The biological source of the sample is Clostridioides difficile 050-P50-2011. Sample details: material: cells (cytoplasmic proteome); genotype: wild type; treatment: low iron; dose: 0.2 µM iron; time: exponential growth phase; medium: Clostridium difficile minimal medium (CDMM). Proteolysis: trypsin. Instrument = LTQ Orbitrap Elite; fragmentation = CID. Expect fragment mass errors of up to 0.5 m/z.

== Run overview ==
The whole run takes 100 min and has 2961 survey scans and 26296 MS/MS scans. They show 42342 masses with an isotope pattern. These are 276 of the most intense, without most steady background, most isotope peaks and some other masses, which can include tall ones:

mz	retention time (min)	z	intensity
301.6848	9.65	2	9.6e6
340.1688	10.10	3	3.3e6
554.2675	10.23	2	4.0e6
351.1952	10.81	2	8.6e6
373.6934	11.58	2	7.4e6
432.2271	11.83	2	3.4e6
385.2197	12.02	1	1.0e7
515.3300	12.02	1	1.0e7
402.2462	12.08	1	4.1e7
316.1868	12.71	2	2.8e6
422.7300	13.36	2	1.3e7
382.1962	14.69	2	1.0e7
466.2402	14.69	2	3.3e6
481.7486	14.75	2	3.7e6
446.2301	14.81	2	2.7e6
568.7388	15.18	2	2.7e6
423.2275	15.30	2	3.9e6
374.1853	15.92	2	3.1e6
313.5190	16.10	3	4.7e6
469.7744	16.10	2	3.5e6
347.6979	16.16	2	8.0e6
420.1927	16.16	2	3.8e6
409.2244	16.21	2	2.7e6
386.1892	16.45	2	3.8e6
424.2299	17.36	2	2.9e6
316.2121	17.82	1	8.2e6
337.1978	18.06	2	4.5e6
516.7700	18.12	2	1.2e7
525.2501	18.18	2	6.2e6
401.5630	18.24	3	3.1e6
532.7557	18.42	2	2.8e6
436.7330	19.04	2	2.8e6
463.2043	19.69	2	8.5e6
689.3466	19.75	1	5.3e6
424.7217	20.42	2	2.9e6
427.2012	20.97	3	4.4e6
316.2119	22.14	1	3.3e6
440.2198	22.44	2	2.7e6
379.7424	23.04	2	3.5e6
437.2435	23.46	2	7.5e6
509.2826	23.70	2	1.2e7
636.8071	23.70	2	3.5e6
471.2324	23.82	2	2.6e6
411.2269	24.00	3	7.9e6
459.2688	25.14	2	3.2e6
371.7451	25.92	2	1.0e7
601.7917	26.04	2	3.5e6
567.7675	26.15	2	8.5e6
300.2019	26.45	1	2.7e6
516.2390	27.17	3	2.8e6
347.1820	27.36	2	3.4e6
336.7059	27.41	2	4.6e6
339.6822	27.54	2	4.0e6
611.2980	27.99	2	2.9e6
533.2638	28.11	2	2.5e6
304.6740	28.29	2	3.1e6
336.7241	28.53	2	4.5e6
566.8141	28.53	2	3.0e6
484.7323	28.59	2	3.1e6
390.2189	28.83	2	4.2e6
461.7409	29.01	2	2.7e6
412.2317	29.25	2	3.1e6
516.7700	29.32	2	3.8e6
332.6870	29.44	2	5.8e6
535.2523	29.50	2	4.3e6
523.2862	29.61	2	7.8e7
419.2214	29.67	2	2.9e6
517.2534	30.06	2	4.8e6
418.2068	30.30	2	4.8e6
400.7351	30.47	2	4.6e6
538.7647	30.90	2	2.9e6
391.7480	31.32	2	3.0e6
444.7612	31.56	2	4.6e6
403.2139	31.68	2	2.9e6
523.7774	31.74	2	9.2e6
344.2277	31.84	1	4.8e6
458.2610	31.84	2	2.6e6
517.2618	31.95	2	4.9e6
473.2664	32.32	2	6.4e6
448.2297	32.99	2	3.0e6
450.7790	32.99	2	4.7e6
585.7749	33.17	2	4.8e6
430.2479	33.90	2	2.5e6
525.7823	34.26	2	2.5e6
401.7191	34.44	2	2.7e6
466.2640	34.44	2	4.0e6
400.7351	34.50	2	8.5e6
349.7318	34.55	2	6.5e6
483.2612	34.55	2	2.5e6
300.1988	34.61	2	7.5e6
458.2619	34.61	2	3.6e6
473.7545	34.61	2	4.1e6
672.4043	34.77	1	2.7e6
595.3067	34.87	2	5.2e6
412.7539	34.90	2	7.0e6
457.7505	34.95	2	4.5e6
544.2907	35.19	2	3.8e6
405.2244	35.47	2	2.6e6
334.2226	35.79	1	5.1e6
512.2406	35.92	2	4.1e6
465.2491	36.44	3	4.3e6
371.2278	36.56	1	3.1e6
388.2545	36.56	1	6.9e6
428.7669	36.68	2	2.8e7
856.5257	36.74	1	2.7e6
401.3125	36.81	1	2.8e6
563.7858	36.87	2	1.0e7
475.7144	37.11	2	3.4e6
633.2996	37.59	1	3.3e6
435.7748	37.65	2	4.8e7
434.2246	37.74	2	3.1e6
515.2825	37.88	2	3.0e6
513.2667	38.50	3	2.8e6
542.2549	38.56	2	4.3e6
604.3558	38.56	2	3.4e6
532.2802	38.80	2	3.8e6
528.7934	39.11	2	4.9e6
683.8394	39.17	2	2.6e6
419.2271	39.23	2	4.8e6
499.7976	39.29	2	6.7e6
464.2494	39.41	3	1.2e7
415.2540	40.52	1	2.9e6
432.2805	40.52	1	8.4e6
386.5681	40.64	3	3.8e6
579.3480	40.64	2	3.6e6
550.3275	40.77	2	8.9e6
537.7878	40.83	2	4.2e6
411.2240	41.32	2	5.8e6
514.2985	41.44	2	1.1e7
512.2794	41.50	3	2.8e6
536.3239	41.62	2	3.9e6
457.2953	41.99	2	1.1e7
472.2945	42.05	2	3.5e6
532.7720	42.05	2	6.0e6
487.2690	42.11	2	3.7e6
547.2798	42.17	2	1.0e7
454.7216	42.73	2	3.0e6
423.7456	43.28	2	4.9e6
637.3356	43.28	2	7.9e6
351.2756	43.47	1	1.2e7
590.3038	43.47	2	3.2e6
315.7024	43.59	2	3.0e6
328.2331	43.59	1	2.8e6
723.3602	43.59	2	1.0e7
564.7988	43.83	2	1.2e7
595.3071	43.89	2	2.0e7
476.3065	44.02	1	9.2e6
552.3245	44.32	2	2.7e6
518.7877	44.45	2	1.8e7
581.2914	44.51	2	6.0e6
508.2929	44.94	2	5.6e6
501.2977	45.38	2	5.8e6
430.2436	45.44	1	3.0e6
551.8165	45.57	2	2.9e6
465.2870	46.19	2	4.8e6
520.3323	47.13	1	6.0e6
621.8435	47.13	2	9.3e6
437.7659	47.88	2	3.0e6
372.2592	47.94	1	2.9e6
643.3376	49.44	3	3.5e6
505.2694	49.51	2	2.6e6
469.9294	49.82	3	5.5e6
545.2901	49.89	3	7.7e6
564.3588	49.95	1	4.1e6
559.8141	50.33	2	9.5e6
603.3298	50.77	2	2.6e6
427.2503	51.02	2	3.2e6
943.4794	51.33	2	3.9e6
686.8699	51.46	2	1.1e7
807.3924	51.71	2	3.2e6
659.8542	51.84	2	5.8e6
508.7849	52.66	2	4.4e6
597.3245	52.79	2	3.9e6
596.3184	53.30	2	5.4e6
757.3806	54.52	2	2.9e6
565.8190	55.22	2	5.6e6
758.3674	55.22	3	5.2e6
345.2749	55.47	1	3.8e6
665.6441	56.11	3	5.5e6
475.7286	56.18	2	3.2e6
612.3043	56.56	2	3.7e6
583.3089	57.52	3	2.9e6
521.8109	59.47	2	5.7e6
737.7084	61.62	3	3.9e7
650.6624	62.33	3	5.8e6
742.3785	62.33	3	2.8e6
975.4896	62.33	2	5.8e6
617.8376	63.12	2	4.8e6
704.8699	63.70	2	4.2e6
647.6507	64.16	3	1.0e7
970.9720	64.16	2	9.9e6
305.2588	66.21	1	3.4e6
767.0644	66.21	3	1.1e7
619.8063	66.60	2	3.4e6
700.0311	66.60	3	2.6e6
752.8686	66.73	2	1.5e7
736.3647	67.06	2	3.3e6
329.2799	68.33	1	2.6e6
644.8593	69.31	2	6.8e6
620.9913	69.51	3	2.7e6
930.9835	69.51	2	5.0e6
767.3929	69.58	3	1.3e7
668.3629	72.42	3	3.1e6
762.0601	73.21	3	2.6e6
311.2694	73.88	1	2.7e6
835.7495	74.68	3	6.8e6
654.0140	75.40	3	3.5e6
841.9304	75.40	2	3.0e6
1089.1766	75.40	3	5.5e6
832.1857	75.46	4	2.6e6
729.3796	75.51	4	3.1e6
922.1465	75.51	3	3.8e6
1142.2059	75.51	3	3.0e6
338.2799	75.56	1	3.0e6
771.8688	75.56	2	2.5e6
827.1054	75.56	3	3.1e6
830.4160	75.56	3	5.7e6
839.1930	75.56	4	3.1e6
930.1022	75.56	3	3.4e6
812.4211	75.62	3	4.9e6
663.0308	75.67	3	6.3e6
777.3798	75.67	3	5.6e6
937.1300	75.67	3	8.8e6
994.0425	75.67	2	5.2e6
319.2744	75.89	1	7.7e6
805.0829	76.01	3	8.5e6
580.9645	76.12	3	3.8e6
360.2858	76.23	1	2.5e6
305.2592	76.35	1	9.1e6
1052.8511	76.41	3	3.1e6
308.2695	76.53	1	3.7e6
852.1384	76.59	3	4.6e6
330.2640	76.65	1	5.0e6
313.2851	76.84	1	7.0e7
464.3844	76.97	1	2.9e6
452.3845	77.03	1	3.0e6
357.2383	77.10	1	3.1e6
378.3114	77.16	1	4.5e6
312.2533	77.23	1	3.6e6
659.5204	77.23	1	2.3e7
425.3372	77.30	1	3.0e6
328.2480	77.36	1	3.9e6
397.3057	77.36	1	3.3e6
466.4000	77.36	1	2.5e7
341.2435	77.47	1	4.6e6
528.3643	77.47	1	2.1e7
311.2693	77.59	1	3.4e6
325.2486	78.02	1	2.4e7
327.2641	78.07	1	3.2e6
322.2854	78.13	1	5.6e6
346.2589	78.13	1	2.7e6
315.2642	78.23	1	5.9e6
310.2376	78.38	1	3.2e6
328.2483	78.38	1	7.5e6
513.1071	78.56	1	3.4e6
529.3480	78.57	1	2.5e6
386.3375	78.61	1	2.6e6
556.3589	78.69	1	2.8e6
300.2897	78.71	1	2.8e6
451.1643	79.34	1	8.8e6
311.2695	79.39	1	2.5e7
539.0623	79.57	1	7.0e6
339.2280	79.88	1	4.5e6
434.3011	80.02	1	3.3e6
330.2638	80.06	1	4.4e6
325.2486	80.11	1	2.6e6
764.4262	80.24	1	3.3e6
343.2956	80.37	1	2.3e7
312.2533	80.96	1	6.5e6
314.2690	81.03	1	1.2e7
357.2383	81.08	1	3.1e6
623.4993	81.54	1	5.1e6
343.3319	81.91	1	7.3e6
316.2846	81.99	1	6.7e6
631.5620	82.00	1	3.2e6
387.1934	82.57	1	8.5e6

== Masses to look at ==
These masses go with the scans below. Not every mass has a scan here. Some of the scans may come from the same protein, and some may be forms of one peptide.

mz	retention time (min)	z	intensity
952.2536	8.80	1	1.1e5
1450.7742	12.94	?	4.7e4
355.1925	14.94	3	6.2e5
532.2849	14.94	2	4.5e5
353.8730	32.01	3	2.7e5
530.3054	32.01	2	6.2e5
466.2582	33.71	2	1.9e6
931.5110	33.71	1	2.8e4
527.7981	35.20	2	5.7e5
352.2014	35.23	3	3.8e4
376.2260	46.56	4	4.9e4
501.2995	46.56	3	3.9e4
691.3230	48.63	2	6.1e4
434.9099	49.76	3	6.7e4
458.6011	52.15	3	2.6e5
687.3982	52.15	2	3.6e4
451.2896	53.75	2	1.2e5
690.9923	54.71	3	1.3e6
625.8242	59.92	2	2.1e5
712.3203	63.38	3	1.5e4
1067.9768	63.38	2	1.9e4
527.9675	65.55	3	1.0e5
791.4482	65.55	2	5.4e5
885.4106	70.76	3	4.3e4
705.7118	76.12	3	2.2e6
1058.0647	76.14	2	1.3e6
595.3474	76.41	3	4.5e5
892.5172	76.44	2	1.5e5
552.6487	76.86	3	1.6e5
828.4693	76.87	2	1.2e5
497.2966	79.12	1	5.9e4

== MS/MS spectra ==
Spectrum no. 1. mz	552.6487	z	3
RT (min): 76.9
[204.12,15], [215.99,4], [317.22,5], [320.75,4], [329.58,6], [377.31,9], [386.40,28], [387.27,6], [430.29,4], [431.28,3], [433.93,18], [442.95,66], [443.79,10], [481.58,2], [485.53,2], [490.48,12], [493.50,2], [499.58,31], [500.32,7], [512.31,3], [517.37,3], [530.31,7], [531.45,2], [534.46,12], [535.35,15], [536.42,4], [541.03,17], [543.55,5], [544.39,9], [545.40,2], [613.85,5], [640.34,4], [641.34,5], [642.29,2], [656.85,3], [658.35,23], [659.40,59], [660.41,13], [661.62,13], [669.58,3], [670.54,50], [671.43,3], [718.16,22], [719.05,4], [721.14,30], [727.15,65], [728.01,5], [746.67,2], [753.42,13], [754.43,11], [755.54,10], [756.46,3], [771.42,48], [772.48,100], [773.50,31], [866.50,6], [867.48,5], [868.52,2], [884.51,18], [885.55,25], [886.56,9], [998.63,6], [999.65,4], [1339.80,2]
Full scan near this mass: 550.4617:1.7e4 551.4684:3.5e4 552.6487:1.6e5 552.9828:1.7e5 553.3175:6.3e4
Ion assignments: 204.12 (y_2 +GK), 317.22 (y_3 +L), 430.29 (y_4 +L), 544.39 (y_5 +N), 659.40 (y_6 +D), 772.48 (y_7 +I), 885.55 (y_8 +L), 998.63 (y_9 +I), 721.14 (y_13^2+), 530.31 (b_5), 658.35 (b_6 +Q), 386.40 (b_7^2+ +I), 884.51 (b_8 +L), 442.95 (b_8^2+), 499.58 (b_9^2+ +I), 1339.80 (b_12 +DNL), 670.54 (b_12^2+), 727.15 (b_13^2+ +L), 512.31 (b_5-H2O), 640.34 (b_6-H2O), 753.42 (b_7-H2O), 377.31 (b_7-H2O^2+), 866.50 (b_8-H2O), 433.93 (b_8-H2O^2+), 490.48 (b_9-H2O^2+), 718.16 (b_13-H2O^2+), 771.42 (b_7 or y_14^2+), 531.45 (b_5 isotope), 545.40 (y_5 isotope), 660.41 (y_6 isotope), 773.50 (y_7 isotope), 886.56 (y_8 isotope), 999.65 (y_9 isotope)
Peptide: NTSQVQILIDNLLGK (0.99)
Source protein: DUF4132 domain-containing protein (CD630_03400, Q18D80)

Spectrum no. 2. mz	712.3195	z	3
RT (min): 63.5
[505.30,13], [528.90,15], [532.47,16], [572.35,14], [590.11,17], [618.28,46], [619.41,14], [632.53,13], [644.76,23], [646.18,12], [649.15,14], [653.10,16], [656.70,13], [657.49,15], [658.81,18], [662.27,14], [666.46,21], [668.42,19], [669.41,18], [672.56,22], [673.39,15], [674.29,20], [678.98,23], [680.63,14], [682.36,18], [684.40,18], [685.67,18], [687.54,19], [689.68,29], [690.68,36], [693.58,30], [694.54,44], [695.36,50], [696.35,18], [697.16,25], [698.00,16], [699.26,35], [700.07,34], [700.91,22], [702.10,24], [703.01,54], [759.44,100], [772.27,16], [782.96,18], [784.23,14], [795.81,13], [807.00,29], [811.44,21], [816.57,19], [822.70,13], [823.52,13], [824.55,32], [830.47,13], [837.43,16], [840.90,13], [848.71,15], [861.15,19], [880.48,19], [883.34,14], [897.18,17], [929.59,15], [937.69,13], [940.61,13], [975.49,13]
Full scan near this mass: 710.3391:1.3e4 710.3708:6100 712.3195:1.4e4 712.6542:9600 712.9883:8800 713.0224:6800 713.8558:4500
Ion assignments: 695.36 (y_5), 824.55 (y_6 +E), 759.44 (y_12^2+), 505.30 (b_4), 618.28 (b_5 +I), 619.41 (b_5 isotope), 696.35 (y_5 isotope)
Peptide: FDELITENADYEYEVER (0.90)
Source protein: DUF4132 domain-containing protein (CD630_03400, Q18D80)

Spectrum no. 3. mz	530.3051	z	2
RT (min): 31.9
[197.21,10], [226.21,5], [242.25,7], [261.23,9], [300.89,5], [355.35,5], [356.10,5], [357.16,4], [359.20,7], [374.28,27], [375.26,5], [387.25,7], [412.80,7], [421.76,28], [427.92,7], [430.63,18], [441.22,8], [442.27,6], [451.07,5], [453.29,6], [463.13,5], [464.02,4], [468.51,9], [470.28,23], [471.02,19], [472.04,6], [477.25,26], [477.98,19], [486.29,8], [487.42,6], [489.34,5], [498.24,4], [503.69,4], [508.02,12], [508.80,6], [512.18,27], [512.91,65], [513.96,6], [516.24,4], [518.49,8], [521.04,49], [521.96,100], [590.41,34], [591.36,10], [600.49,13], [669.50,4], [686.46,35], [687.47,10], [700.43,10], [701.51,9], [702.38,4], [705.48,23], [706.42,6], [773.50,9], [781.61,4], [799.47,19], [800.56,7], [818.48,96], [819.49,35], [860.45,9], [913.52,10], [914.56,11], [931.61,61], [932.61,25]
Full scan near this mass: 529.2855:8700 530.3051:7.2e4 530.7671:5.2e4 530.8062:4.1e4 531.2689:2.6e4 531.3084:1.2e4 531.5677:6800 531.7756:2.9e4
Ion assignments: 261.23 (y_2 +NK), 374.28 (y_3 +I), 489.34 (y_4 +D), 590.41 (y_5 +T), 705.48 (y_6 +D), 818.48 (y_7 +L), 931.61 (y_8 +I), 242.25 (b_2 +KI), 355.35 (b_3 +L), 470.28 (b_4 +D), 686.46 (b_6 +TD), 799.47 (b_7 +I), 913.52 (b_8 +N), 914.56 (y_8-NH3), 453.29 (b_4-NH3), 781.61 (b_7-H2O), 521.04 (precursor-H2O^2+), 375.26 (y_3 isotope), 591.36 (y_5 isotope), 687.47 (b_6 isotope), 706.42 (y_6 isotope), 819.49 (y_7 isotope), 932.61 (y_8 isotope)
Peptide: KILDTDINK (0.99)
Source protein: DUF4132 domain-containing protein (CD630_03400, Q18D80)

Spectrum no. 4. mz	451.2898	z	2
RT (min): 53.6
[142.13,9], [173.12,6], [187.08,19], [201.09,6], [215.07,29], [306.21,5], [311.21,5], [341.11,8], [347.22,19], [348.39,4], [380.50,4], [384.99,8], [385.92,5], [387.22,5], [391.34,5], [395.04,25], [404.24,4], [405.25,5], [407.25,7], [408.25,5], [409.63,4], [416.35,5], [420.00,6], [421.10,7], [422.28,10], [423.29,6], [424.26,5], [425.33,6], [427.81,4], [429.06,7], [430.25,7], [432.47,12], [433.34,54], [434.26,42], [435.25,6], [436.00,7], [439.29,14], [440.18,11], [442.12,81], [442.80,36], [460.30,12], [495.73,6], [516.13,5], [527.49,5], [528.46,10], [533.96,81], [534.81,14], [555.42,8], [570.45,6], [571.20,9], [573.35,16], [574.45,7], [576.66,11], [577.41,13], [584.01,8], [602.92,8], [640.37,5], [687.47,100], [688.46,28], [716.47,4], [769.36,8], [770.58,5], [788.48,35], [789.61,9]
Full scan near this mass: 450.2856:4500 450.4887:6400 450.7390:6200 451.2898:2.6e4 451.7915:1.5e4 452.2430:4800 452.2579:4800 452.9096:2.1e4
Ion assignments: 347.22 (y_3 +SLK), 460.30 (y_4 +L), 573.35 (y_5 +L), 687.47 (y_6 +N), 788.48 (y_7 +T), 215.07 (b_2 +IT), 311.21 (b_3-H2O), 425.33 (b_4-NH3), 187.08 (a_2), 555.42 (b_5 or y_5-H2O), 442.12 (precursor-H2O^2+), 574.45 (y_5 isotope), 688.46 (y_6 isotope), 789.61 (y_7 isotope)
Peptide: ITNLLSLK (0.98)
Source protein: DUF4132 domain-containing protein (CD630_03400, Q18D80)

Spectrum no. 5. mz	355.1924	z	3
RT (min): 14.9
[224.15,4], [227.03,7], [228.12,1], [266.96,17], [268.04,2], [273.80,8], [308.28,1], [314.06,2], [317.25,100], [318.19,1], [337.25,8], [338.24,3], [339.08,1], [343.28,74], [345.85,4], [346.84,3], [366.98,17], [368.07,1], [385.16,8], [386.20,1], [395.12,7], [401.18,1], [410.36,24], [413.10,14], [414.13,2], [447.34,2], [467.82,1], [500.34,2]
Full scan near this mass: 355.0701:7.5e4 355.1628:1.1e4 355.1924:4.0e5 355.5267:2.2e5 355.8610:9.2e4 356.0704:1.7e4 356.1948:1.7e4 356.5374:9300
Ion assignments: 224.15 (y_4^2+), 273.80 (y_5^2+ +V), 317.25 (y_6^2+ +S), 366.98 (y_7^2+ +V), 410.36 (y_8^2+ +S), 227.03 (b_2-H2O), 314.06 (b_3-H2O), 413.10 (b_4-H2O), 414.13 (b_4-H2O isotope)
Peptide: EDSVSVATKK (0.99)
Source protein: DUF4132 domain-containing protein (CD630_03400, Q18D80)

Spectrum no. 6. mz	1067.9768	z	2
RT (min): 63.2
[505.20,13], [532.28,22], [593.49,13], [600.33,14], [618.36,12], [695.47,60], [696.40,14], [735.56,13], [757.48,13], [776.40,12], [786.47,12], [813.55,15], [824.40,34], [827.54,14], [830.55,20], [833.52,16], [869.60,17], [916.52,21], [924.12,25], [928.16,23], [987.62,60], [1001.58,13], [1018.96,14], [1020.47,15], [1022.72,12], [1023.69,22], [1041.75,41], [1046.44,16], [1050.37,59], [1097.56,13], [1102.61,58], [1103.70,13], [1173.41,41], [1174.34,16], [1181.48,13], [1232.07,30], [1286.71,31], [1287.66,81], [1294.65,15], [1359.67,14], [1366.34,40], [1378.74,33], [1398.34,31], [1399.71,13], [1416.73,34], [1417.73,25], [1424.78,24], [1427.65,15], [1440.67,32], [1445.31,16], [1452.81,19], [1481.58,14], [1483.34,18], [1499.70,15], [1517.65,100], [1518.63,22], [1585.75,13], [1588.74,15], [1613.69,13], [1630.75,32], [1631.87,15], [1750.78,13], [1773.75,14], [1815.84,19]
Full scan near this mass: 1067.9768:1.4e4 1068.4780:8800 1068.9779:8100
The same neutral mass as scan 2, in a different charge state and at about the same time. The peaks in common include scan 2's b_4, b_5, y_5 and y_6.
Ion assignments: 532.28 (y_4), 695.47 (y_5 +Y), 824.40 (y_6 +E), 987.62 (y_7 +Y), 1102.61 (y_8 +D), 1173.41 (y_9 +A), 1287.66 (y_10 +N), 1416.73 (y_11 +E), 1517.65 (y_12 +T), 1630.75 (y_13 +I), 505.20 (b_4), 618.36 (b_5 +I), 1440.67 (b_12), 1499.70 (y_12-H2O), 1613.69 (y_13-NH3), 600.33 (b_5-H2O), 830.55 (b_7-H2O), 1294.65 (b_11-NH3), 1585.75 (b_13-H2O), 696.40 (y_5 isotope), 1103.70 (y_8 isotope), 1174.34 (y_9 isotope), 1417.73 (y_11 isotope), 1518.63 (y_12 isotope), 1631.87 (y_13 isotope)
Peptide: FDELITENADYEYEVER (0.99)
Source protein: DUF4132 domain-containing protein (CD630_03400, Q18D80)

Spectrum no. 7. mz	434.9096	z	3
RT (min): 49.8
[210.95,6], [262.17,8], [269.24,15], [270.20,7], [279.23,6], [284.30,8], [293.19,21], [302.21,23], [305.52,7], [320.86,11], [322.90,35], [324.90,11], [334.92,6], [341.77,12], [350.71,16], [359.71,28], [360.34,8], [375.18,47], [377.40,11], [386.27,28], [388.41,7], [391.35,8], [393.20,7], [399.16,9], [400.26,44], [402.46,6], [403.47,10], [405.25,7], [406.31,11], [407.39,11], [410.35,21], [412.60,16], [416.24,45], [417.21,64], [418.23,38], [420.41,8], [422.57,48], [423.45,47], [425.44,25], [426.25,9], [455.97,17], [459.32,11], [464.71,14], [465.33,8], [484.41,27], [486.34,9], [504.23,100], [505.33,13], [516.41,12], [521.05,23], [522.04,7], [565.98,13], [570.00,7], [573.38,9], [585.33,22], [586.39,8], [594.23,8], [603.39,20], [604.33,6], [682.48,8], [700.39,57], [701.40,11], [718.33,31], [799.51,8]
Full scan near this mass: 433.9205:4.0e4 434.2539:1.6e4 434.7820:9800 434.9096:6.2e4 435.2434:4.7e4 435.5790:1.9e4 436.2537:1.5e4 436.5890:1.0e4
Ion assignments: 262.17 (y_2 +DK), 375.18 (y_3 +L), 504.23 (y_4 +E), 603.39 (y_5 +V), 302.21 (y_5^2+), 718.33 (y_6 +D), 359.71 (y_6^2+), 410.35 (y_7^2+ +T), 484.41 (b_4), 585.33 (b_5 +T), 700.39 (b_6 +D), 799.51 (b_7 +V), 400.26 (b_7^2+), 464.71 (b_8^2+ +E), 284.30 (b_5-H2O^2+), 341.77 (b_6-H2O^2+), 391.35 (b_7-H2O^2+), 293.19 (b_5^2+ or y_5-H2O^2+), 350.71 (b_6^2+ or y_6-H2O^2+), 505.33 (y_4 isotope), 586.39 (b_5 isotope), 604.33 (y_5 isotope), 701.40 (b_6 isotope)
Peptide: KLELTDVELDK (0.99)
Source protein: DUF4132 domain-containing protein (CD630_03400, Q18D80)

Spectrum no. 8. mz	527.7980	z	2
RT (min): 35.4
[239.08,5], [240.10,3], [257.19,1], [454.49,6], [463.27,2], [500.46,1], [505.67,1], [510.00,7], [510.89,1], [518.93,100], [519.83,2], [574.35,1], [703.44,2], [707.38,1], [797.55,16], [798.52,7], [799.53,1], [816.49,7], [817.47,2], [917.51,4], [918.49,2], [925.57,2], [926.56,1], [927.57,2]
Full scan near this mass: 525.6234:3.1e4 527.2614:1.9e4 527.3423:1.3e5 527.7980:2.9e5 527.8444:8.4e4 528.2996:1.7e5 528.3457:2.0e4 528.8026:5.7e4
Ion assignments: 816.49 (y_7), 917.51 (y_8 +T), 239.08 (b_2 +HT), 707.38 (b_6), 463.27 (b_4-H2O), 518.93 (precursor-H2O^2+), 817.47 (y_7 isotope), 918.49 (y_8 isotope)
Peptide: HTLEILNSK (0.99)
Source protein: DUF4132 domain-containing protein (CD630_03400, Q18D80)

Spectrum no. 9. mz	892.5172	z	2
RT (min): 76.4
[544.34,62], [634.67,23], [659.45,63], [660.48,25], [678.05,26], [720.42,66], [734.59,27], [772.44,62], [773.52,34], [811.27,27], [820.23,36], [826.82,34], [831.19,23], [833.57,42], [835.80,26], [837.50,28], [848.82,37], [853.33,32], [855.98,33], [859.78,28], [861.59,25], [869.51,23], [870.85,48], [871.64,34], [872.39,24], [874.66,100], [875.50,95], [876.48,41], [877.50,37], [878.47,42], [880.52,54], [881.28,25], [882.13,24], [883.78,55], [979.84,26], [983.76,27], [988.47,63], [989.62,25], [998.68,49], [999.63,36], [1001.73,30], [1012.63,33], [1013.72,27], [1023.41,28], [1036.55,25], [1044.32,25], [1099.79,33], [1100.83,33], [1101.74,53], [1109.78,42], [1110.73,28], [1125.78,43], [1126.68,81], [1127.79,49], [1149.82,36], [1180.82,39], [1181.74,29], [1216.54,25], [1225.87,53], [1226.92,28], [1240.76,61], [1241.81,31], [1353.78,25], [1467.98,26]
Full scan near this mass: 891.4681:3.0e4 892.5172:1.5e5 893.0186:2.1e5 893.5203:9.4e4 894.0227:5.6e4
Relative to scan 1, this peptide measures about 128.10 Da heavier. The peaks in common include scan 1's y_5, y_6, y_7 and y_9. Shifted by that mass, divided by the ion's charge: that scan's b_8 to 1012.63 (b_9 here), b_12 to 1467.98 (b_13 here), b_12^2+ to 734.59 (b_13^2+ here).
Ion assignments: 544.34 (y_5), 659.45 (y_6 +D), 772.44 (y_7 +I), 998.68 (y_9 +IL), 1126.68 (y_10 +Q), 1225.87 (y_11 +V), 1353.78 (y_12 +Q), 1012.63 (b_9), 1125.78 (b_10 +I), 1240.76 (b_11 +D), 1467.98 (b_13 +NL), 734.59 (b_13^2+), 883.78 (precursor-H2O^2+), 660.48 (y_6 isotope), 773.52 (y_7 isotope), 999.63 (y_9 isotope), 1127.79 (y_10 isotope), 1226.92 (y_11 isotope), 1241.81 (b_11 isotope)
Peptide: KNTSQVQILIDNLLGK (0.99)
Source protein: DUF4132 domain-containing protein (CD630_03400, Q18D80)

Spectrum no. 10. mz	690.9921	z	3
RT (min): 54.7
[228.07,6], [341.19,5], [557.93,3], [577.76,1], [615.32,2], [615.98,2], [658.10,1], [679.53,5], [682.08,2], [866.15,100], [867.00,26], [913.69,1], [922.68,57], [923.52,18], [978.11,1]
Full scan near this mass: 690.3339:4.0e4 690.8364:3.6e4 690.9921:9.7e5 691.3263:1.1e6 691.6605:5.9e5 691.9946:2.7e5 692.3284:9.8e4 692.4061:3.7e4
Ion assignments: 557.93 (y_10^2+), 866.15 (y_15^2+), 922.68 (y_16^2+ +I), 228.07 (b_2 +VQ), 341.19 (b_3 +I)
Peptide: VQIPEQFDFKDDSNSSSK (0.60); another sequence or form (0.40)
Source protein: DUF4132 domain-containing protein (CD630_03400, Q18D80), if the peptide is right

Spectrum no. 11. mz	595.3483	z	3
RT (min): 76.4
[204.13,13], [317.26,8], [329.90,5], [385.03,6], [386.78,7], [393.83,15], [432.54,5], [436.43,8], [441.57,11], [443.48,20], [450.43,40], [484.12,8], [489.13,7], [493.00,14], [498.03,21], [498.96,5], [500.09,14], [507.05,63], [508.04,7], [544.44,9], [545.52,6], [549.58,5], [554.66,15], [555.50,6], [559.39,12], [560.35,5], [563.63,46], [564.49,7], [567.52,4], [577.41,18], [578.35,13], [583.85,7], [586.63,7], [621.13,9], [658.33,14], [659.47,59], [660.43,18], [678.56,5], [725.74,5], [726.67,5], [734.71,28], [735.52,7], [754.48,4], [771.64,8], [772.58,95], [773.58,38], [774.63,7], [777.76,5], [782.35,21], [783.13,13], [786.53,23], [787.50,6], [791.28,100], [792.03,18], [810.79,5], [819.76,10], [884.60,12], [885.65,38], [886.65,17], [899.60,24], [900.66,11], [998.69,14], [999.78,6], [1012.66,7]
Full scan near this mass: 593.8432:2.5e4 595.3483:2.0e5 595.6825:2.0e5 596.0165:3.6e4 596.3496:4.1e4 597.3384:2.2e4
Same neutral mass as scan 9, at another charge and at about the same time. The peaks in common include scan 9's b_9, b_13^2+, y_5, y_6, y_7 and y_9.
Ion assignments: 204.13 (y_2 +GK), 317.26 (y_3 +L), 544.44 (y_5 +NL), 659.47 (y_6 +D), 772.58 (y_7 +I), 386.78 (y_7^2+), 885.65 (y_8 +L), 443.48 (y_8^2+), 998.69 (y_9 +I), 500.09 (y_9^2+), 771.64 (y_14^2+), 559.39 (b_5), 658.33 (b_6 +V), 329.90 (b_6^2+), 786.53 (b_7 +Q), 393.83 (b_7^2+), 899.60 (b_8 +I), 450.43 (b_8^2+), 1012.66 (b_9 +L), 507.05 (b_9^2+), 563.63 (b_10^2+ +I), 621.13 (b_11^2+ +D), 734.71 (b_13^2+ +NL), 791.28 (b_14^2+ +L), 754.48 (y_7-H2O), 441.57 (b_8-H2O^2+), 498.03 (b_9-H2O^2+), 819.76 (b_15^2+ or y_15-H2O^2+), 560.35 (b_5 isotope), 660.43 (y_6 isotope), 773.58 (y_7 isotope), 787.50 (b_7 isotope), 886.65 (y_8 isotope), 900.66 (b_8 isotope), 999.78 (y_9 isotope)
Peptide: KNTSQVQILIDNLLGK (0.99)
Source protein: DUF4132 domain-containing protein (CD630_03400, Q18D80)

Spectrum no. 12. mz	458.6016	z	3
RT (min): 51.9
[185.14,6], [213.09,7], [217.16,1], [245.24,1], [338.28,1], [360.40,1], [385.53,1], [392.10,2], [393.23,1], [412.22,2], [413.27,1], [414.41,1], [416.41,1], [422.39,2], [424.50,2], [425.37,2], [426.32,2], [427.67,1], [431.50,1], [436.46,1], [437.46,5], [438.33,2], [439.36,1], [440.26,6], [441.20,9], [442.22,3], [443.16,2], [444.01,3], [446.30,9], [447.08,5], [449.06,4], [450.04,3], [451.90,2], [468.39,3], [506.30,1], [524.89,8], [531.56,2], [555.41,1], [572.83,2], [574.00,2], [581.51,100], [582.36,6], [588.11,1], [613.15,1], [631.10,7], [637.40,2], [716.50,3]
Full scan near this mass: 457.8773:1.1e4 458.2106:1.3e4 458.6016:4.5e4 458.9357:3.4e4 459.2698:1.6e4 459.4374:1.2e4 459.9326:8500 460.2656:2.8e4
Ion assignments: 468.39 (y_8^2+), 524.89 (y_9^2+ +L), 581.51 (y_10^2+ +L), 631.10 (y_11^2+ +V), 213.09 (b_2 +LV), 440.26 (b_8-H2O^2+), 441.20 (b_8-NH3^2+), 185.14 (a_2)
Peptide: LVLLIEDTDKSK (0.90)
Source protein: DUF4132 domain-containing protein (CD630_03400, Q18D80)

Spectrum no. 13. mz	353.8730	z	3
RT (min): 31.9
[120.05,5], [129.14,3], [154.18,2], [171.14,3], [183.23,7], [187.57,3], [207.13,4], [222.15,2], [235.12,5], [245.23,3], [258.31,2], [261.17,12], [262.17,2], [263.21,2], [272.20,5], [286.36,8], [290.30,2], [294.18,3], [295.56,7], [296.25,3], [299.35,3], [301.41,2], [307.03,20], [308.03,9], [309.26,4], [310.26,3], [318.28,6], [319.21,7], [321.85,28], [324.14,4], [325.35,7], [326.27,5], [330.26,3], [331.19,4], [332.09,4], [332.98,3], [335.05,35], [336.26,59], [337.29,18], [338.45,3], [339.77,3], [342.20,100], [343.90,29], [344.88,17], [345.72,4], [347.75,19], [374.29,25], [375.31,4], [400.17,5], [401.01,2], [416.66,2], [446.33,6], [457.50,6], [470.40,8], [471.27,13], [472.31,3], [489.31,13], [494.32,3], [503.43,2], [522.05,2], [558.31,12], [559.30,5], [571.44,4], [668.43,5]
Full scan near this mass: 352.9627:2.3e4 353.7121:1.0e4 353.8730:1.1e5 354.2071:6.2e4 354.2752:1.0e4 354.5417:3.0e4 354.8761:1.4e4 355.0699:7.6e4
The same neutral mass as scan 3, in a different charge state and at about the same time. Recurring here: scan 3's b_4, y_2, y_3 and y_4.
Ion assignments: 261.17 (y_2 +NK), 374.29 (y_3 +I), 489.31 (y_4 +D), 470.40 (b_4), 571.44 (b_5 +T), 286.36 (b_5^2+), 343.90 (b_6^2+ +D), 471.27 (y_4-H2O), 335.05 (b_6-H2O^2+), 375.31 (y_3 isotope), 472.31 (y_4-H2O isotope)
Peptide: KILDTDINK (0.98)
Source protein: DUF4132 domain-containing protein (CD630_03400, Q18D80)

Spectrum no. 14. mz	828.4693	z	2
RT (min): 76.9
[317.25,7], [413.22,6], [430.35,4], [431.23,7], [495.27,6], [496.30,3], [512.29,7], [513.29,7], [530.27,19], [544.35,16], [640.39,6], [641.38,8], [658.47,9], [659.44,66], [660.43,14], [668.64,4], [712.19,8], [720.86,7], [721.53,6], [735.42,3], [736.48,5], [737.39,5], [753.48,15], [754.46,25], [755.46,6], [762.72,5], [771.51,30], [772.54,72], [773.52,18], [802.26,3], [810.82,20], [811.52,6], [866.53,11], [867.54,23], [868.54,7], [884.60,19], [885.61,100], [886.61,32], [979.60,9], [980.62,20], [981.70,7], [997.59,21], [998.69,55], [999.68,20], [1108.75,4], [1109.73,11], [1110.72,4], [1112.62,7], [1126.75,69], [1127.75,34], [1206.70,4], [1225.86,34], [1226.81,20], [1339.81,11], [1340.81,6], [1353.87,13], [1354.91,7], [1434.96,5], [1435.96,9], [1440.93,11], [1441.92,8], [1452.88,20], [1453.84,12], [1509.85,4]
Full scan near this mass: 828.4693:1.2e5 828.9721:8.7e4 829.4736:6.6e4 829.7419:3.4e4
Same neutral mass as scan 1, at another charge and at about the same time. Shared peaks include that scan's b_12, y_3, y_4, y_5, y_6, y_7, y_8 and y_9.
Ion assignments: 317.25 (y_3 +LGK), 430.35 (y_4 +L), 544.35 (y_5 +N), 659.44 (y_6 +D), 772.54 (y_7 +I), 885.61 (y_8 +L), 998.69 (y_9 +I), 1126.75 (y_10 +Q), 1225.86 (y_11 +V), 1353.87 (y_12 +Q), 1440.93 (y_13 +S), 431.23 (b_4), 530.27 (b_5 +V), 658.47 (b_6 +Q), 771.51 (b_7 +I), 884.60 (b_8 +L), 997.59 (b_9 +I), 1112.62 (b_10 +D), 1339.81 (b_12 +NL), 1452.88 (b_13 +L), 1509.85 (b_14 +G), 1108.75 (y_10-H2O), 1109.73 (y_10-NH3), 413.22 (b_4-H2O), 512.29 (b_5-H2O), 513.29 (b_5-NH3), 640.39 (b_6-H2O), 641.38 (b_6-NH3), 753.48 (b_7-H2O), 866.53 (b_8-H2O), 867.54 (b_8-NH3), 979.60 (b_9-H2O), 980.62 (b_9-NH3), 1434.96 (b_13-H2O), 754.46 (b_7-NH3 or y_7-H2O), 660.43 (y_6 isotope), 773.52 (y_7 isotope), 886.61 (y_8 isotope), 999.68 (y_9 isotope), 1110.72 (y_10-NH3 isotope), 1127.75 (y_10 isotope), 1226.81 (y_11 isotope), 1340.81 (b_12 isotope), 1354.91 (y_12 isotope), 1441.92 (y_13 isotope), 1453.84 (b_13 isotope)
Peptide: NTSQVQILIDNLLGK (0.99)
Source protein: DUF4132 domain-containing protein (CD630_03400, Q18D80)

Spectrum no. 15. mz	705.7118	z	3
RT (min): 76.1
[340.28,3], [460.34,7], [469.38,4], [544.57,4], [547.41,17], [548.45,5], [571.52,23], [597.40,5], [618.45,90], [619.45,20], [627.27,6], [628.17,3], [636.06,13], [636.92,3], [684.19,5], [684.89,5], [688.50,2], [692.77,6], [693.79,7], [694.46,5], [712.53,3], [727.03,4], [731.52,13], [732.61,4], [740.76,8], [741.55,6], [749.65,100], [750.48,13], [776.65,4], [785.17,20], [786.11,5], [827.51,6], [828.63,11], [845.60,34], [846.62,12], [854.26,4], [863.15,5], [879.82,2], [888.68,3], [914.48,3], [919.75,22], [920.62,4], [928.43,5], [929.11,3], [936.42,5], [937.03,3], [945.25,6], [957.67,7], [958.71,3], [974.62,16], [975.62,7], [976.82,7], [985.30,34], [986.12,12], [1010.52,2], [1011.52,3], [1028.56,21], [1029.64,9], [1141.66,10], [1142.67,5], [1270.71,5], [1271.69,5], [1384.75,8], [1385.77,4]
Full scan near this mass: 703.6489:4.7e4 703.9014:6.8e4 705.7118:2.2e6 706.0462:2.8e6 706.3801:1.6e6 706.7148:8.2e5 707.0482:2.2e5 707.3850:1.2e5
Ion assignments: 460.34 (y_4), 547.41 (y_5 +S), 618.45 (y_6 +A), 731.52 (y_7 +I), 845.60 (y_8 +N), 974.62 (y_9 +E), 544.57 (y_10^2+ +L), 888.68 (y_16^2+), 945.25 (y_17^2+ +L), 340.28 (b_3 +ILL), 469.38 (b_4 +E), 597.40 (b_5 +Q), 712.53 (b_6 +D), 914.48 (b_8 +DS), 1028.56 (b_9 +N), 1141.66 (b_10 +L), 571.52 (b_10^2+), 1270.71 (b_11 +E), 1384.75 (b_12 +N), 749.65 (b_13^2+ +I), 785.17 (b_14^2+ +A), 828.63 (b_15^2+ +S), 985.30 (b_18^2+ +SLI), 694.46 (b_6-H2O), 1010.52 (b_9-H2O), 1011.52 (b_9-NH3), 919.75 (b_17-H2O^2+), 636.06 (b_11^2+ or y_12-H2O^2+), 548.45 (y_5 isotope), 619.45 (y_6 isotope), 732.61 (y_7 isotope), 846.62 (y_8 isotope), 975.62 (y_9 isotope), 1029.64 (b_9 isotope), 1142.67 (b_10 isotope)
Peptide: ILLEQDDSNLENIASSLIK (0.99)
Source protein: DUF4132 domain-containing protein (CD630_03400, Q18D80)

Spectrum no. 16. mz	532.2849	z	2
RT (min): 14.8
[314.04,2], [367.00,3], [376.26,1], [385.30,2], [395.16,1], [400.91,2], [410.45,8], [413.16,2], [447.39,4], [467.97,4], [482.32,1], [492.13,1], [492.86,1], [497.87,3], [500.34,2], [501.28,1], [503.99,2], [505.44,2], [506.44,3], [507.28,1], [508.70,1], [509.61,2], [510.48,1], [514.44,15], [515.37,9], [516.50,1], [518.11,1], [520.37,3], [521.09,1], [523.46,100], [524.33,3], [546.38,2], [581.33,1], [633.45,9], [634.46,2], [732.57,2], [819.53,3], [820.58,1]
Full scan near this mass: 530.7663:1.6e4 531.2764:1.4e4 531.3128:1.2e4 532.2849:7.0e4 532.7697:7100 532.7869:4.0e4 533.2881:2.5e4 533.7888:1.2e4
Ion assignments: 447.39 (y_4), 546.38 (y_5 +V), 633.45 (y_6 +S), 367.00 (y_7^2+ +V), 819.53 (y_8 +S), 410.45 (y_8^2+), 467.97 (y_9^2+ +D), 413.16 (b_4-H2O), 523.46 (precursor-H2O^2+), 634.46 (y_6 isotope), 820.58 (y_8 isotope)
Peptide: EDSVSVATKK (0.99)
Source protein: DUF4132 domain-containing protein (CD630_03400, Q18D80)

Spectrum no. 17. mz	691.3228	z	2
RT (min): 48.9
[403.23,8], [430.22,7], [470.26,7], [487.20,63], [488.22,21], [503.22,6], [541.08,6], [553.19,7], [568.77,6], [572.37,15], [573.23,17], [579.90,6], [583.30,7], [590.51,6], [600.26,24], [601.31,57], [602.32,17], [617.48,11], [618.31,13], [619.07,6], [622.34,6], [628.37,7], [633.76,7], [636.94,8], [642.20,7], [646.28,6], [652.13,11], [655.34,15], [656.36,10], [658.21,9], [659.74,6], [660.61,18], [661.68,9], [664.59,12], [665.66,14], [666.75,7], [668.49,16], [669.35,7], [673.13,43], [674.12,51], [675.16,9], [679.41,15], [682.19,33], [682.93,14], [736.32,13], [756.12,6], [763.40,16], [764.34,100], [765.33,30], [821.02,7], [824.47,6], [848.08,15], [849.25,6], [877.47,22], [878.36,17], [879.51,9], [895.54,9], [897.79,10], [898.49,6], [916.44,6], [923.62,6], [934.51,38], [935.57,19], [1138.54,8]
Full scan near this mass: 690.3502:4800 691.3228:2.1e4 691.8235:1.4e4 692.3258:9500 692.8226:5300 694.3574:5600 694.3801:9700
Ion assignments: 601.31 (y_5), 764.34 (y_6 +Y), 877.47 (y_7 +I), 934.51 (y_8 +G), 1138.54 (y_10 +GF), 618.31 (b_6), 895.54 (b_8 +YN), 470.26 (y_4-NH3), 583.30 (y_5-H2O), 916.44 (y_8-H2O), 430.22 (b_4-H2O), 600.26 (b_6-H2O), 763.40 (b_7-H2O), 487.20 (y_4 or b_5-H2O), 682.19 (precursor-H2O^2+), 602.32 (y_5 isotope), 765.33 (y_6 isotope), 935.57 (y_8 isotope)
Peptide: ENGFGIYNPENK (0.99)
Source protein: DUF4132 domain-containing protein (CD630_03400, Q18D80)

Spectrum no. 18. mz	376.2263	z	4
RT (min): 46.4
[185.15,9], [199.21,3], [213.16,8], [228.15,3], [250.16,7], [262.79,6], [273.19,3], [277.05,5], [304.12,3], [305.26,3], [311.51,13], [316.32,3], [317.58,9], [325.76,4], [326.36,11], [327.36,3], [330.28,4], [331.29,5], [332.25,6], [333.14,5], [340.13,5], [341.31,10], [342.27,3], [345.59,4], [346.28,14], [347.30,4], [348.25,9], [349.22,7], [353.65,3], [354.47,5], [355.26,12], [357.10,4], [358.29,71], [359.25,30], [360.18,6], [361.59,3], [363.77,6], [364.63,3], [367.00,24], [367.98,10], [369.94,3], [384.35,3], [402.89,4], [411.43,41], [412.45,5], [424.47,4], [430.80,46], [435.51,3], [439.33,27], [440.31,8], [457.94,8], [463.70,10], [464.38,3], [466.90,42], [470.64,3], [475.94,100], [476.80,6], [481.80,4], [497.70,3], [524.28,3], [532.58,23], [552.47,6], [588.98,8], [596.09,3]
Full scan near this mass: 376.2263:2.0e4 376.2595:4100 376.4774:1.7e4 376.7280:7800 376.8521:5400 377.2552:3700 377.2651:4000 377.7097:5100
Ion assignments: 411.43 (y_7^2+), 475.94 (y_8^2+ +E), 317.58 (y_8^3+), 532.58 (y_9^2+ +I), 355.26 (y_9^3+), 430.80 (y_11^3+ +LL), 463.70 (y_12^3+ +V), 213.16 (b_2 +LV), 326.36 (b_3 +L), 439.33 (b_4 +L), 552.47 (b_5 +I), 341.31 (b_6^2+ +E), 185.15 (a_2), 440.31 (b_4 isotope)
Peptide: LVLLIEDTDKSKK (0.99)
Source protein: DUF4132 domain-containing protein (CD630_03400, Q18D80)

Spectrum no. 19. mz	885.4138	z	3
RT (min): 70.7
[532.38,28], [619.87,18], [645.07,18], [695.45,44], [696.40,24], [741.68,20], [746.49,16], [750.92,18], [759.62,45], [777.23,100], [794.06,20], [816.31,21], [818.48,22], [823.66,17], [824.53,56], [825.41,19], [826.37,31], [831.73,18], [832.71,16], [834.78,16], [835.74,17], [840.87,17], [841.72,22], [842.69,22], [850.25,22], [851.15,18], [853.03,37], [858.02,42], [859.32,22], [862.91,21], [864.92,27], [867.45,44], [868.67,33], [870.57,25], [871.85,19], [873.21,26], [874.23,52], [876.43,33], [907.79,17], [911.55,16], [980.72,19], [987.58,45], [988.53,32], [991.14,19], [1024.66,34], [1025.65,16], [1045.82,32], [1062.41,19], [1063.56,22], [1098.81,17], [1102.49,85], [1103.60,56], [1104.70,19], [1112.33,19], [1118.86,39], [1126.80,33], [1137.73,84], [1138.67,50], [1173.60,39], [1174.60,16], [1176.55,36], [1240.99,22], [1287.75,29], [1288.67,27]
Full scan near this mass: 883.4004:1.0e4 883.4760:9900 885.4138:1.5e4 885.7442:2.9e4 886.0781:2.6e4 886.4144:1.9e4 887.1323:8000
Compared with scan 6, the neutral mass is about 519.28 Da heavier. Shared peaks include that scan's y_4, y_5, y_6, y_7, y_8, y_9 and y_10. Moved by the same mass: that scan's b_4 to 1024.66 (b_8 here), b_5 to 1137.73 (b_9 here).
Ion assignments: 532.38 (y_4), 695.45 (y_5 +Y), 824.53 (y_6 +E), 987.58 (y_7 +Y), 1102.49 (y_8 +D), 1173.60 (y_9 +A), 1287.75 (y_10 +N), 759.62 (y_12^2+ +TE), 816.31 (y_13^2+ +I), 911.55 (b_7), 1024.66 (b_8 +L), 1137.73 (b_9 +I), 619.87 (b_10^2+ +T), 741.68 (b_12^2+ +EN), 777.23 (b_13^2+ +A), 834.78 (b_14^2+ +D), 980.72 (b_16^2+ +YE), 1062.41 (b_17^2+ +Y), 1126.80 (b_18^2+ +E), 1240.99 (b_20^2+ +VE), 696.40 (y_5 isotope), 825.41 (y_6 isotope), 988.53 (y_7 isotope), 1025.65 (b_8 isotope), 1103.60 (y_8 isotope), 1138.67 (b_9 isotope), 1174.60 (y_9 isotope), 1288.67 (y_10 isotope)
Peptide: VYEKFDELITENADYEYEVER (0.99)
Source protein: DUF4132 domain-containing protein (CD630_03400, Q18D80)

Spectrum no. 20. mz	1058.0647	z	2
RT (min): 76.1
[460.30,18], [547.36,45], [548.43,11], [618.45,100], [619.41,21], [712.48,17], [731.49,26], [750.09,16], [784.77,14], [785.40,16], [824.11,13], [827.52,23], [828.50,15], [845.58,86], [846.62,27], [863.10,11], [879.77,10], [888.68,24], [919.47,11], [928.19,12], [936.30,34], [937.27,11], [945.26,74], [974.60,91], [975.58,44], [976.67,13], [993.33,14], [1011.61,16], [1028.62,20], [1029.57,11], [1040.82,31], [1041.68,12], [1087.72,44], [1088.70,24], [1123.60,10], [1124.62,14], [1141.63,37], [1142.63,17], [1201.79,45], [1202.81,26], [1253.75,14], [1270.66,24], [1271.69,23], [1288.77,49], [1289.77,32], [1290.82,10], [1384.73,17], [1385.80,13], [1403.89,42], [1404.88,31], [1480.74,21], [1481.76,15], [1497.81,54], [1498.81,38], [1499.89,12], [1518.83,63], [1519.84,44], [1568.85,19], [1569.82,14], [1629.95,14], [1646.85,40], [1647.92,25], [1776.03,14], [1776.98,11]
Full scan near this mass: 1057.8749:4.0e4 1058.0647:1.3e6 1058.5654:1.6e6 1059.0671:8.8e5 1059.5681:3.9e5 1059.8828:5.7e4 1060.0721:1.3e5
The same neutral mass as scan 15, at another charge and at about the same time. Recurring here: scan 15's y_4, y_5, y_6, y_7, y_8, y_9, y_16^2+ and y_17^2+.
Ion assignments: 460.30 (y_4), 547.36 (y_5 +S), 618.45 (y_6 +A), 731.49 (y_7 +I), 845.58 (y_8 +N), 974.60 (y_9 +E), 1087.72 (y_10 +L), 1201.79 (y_11 +N), 1288.77 (y_12 +S), 1403.89 (y_13 +D), 1518.83 (y_14 +D), 1646.85 (y_15 +Q), 824.11 (y_15^2+), 1776.03 (y_16 +E), 888.68 (y_16^2+), 945.26 (y_17^2+ +L), 712.48 (b_6), 827.52 (b_7 +D), 1028.62 (b_9 +SN), 1141.63 (b_10 +L), 1270.66 (b_11 +E), 1384.73 (b_12 +N), 1497.81 (b_13 +I), 1568.85 (b_14 +A), 1629.95 (y_15-NH3), 1011.61 (b_9-NH3), 1123.60 (b_10-H2O), 1124.62 (b_10-NH3), 1480.74 (b_13-NH3), 548.43 (y_5 isotope), 619.41 (y_6 isotope), 846.62 (y_8 isotope), 975.58 (y_9 isotope), 1029.57 (b_9 isotope), 1088.70 (y_10 isotope), 1142.63 (b_10 isotope), 1202.81 (y_11 isotope), 1271.69 (b_11 isotope), 1289.77 (y_12 isotope), 1404.88 (y_13 isotope), 1481.76 (b_13-NH3 isotope), 1498.81 (b_13 isotope), 1519.84 (y_14 isotope), 1569.82 (b_14 isotope), 1647.92 (y_15 isotope), 1776.98 (y_16 isotope)
Peptide: ILLEQDDSNLENIASSLIK (0.99)
Source protein: DUF4132 domain-containing protein (CD630_03400, Q18D80)

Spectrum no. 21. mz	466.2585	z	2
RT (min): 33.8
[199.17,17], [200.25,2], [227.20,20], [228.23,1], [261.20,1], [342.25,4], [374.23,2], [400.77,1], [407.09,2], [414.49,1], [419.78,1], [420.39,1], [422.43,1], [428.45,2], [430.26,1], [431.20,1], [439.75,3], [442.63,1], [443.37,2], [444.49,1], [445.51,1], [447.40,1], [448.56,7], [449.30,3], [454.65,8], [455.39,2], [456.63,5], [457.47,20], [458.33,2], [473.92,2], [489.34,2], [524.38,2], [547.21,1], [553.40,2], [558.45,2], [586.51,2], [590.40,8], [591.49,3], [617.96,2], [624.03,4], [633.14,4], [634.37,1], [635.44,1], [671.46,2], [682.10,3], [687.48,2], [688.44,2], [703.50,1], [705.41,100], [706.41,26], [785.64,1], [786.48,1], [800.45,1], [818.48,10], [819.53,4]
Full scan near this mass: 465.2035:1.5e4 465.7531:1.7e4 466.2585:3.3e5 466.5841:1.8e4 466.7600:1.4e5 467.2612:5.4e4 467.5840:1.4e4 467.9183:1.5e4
Compared with scan 3, this peptide measures about 128.09 Da lighter. The peaks in common include scan 3's y_3, y_4, y_5, y_6 and y_7. Shifted by that mass: that scan's b_3 to 227.20 (b_2 here), b_4 to 342.25 (b_3 here).
Ion assignments: 374.23 (y_3 +INK), 489.34 (y_4 +D), 590.40 (y_5 +T), 705.41 (y_6 +D), 818.48 (y_7 +L), 227.20 (b_2 +IL), 342.25 (b_3 +D), 687.48 (y_6-H2O), 688.44 (y_6-NH3), 199.17 (a_2), 457.47 (precursor-H2O^2+), 591.49 (y_5 isotope), 706.41 (y_6 isotope), 819.53 (y_7 isotope)
Peptide: ILDTDINK (0.99)
Source protein: DUF4132 domain-containing protein (CD630_03400, Q18D80)

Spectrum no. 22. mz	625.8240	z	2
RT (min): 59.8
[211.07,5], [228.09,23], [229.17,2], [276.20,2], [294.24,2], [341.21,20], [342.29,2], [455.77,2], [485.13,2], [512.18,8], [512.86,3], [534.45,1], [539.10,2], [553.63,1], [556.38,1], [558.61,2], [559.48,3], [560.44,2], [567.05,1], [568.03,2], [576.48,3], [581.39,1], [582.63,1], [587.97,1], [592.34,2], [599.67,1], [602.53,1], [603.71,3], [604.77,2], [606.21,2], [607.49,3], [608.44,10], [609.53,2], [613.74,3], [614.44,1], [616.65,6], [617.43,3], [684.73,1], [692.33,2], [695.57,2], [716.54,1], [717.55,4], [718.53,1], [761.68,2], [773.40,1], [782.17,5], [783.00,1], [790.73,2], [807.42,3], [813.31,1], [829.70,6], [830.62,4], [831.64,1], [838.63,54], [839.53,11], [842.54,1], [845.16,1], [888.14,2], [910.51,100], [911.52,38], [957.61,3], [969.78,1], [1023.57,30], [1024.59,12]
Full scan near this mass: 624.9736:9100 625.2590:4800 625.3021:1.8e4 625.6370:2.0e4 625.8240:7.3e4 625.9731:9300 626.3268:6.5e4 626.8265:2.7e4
Ion assignments: 294.24 (y_2 +FK), 910.51 (y_7), 1023.57 (y_8 +I), 576.48 (y_9^2+ +Q), 228.09 (b_2 +VQ), 341.21 (b_3 +I), 957.61 (b_8), 211.07 (b_2-NH3), 911.52 (y_7 isotope), 1024.59 (y_8 isotope)
Peptide: VQIPEQFDFK (0.99)
Source protein: DUF4132 domain-containing protein (CD630_03400, Q18D80)

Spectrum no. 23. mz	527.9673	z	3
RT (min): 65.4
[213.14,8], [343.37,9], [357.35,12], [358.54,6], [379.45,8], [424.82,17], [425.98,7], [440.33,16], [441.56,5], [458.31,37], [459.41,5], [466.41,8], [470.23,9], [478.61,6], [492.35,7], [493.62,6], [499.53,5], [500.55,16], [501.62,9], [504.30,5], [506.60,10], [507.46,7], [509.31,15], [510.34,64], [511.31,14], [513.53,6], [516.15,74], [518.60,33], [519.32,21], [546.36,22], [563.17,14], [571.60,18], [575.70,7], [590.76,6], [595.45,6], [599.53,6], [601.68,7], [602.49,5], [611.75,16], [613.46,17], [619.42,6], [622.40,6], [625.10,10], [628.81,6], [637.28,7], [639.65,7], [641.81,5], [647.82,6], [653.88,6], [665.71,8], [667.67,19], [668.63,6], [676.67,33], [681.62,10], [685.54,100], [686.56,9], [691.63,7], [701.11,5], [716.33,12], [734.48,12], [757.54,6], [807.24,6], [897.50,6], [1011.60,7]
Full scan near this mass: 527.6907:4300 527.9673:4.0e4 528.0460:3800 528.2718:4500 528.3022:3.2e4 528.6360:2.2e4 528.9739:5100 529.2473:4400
Ion assignments: 357.35 (y_3 +PIK), 458.31 (y_4 +T), 571.60 (y_5 +L), 685.54 (y_6 +N), 343.37 (y_6^2+), 424.82 (y_7^2+ +Y), 518.60 (y_9^2+ +ST), 628.81 (y_11^2+ +GY), 213.14 (b_2 +VL), 546.36 (b_5 +LGY), 734.48 (b_7 +ST), 897.50 (b_8 +Y), 1011.60 (b_9 +N), 506.60 (b_9^2+), 563.17 (b_10^2+ +L), 613.46 (b_11^2+ +T), 676.67 (y_12-H2O^2+), 440.33 (y_4-H2O or b_8-H2O^2+), 459.41 (y_4 isotope), 686.56 (y_6 isotope)
Peptide: VLLGYSTYNLTPIK (0.99)
Source protein: DUF4132 domain-containing protein (CD630_03400, Q18D80)

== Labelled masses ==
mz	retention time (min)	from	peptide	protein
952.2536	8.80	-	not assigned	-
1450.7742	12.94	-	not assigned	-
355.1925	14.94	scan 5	EDSVSVATKK	DUF4132 domain-containing protein (Q18D80)
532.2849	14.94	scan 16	EDSVSVATKK	DUF4132 domain-containing protein (Q18D80)
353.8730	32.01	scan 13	KILDTDINK	DUF4132 domain-containing protein (Q18D80)
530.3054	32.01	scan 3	KILDTDINK	DUF4132 domain-containing protein (Q18D80)
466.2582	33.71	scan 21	ILDTDINK	DUF4132 domain-containing protein (Q18D80)
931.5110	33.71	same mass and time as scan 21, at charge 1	ILDTDINK	DUF4132 domain-containing protein (Q18D80)
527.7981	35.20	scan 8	HTLEILNSK	DUF4132 domain-containing protein (Q18D80)
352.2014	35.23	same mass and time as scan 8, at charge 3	HTLEILNSK	DUF4132 domain-containing protein (Q18D80)
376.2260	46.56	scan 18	LVLLIEDTDKSKK	DUF4132 domain-containing protein (Q18D80)
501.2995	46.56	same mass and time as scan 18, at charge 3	LVLLIEDTDKSKK	DUF4132 domain-containing protein (Q18D80)
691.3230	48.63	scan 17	ENGFGIYNPENK	DUF4132 domain-containing protein (Q18D80)
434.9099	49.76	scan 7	KLELTDVELDK	DUF4132 domain-containing protein (Q18D80)
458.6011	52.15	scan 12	LVLLIEDTDKSK	DUF4132 domain-containing protein (Q18D80)
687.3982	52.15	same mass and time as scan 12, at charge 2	LVLLIEDTDKSK	DUF4132 domain-containing protein (Q18D80)
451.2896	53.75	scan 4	ITNLLSLK	DUF4132 domain-containing protein (Q18D80)
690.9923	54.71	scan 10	VQIPEQFDFKDDSNSSSK (uncertain)	DUF4132 domain-containing protein (Q18D80), if the peptide is right
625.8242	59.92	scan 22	VQIPEQFDFK	DUF4132 domain-containing protein (Q18D80)
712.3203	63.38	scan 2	FDELITENADYEYEVER	DUF4132 domain-containing protein (Q18D80)
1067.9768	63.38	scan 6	FDELITENADYEYEVER	DUF4132 domain-containing protein (Q18D80)
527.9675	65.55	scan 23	VLLGYSTYNLTPIK	DUF4132 domain-containing protein (Q18D80)
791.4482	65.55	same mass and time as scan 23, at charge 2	VLLGYSTYNLTPIK	DUF4132 domain-containing protein (Q18D80)
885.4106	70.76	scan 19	VYEKFDELITENADYEYEVER	DUF4132 domain-containing protein (Q18D80)
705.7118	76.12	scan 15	ILLEQDDSNLENIASSLIK	DUF4132 domain-containing protein (Q18D80)
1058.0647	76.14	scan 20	ILLEQDDSNLENIASSLIK	DUF4132 domain-containing protein (Q18D80)
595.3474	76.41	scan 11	KNTSQVQILIDNLLGK	DUF4132 domain-containing protein (Q18D80)
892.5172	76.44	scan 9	KNTSQVQILIDNLLGK	DUF4132 domain-containing protein (Q18D80)
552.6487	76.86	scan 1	NTSQVQILIDNLLGK	DUF4132 domain-containing protein (Q18D80)
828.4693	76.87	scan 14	NTSQVQILIDNLLGK	DUF4132 domain-containing protein (Q18D80)
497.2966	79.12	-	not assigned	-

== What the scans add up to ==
- Scans 1, 2, 3, 4, 5, 6, 7, 8, 9, 11, 12, 13, 14, 15, 16, 17, 18, 19, 20, 21, 22 and 23: 16 peptides of DUF4132 domain-containing protein (CD630_03400, Q18D80). These scans cover residues 423-431, 525-543, 554-572, 602-629, 637-658, 680-689, 693-701, 705-725 and 733-746 of its 1685 residues. Scan 10 may belong here too.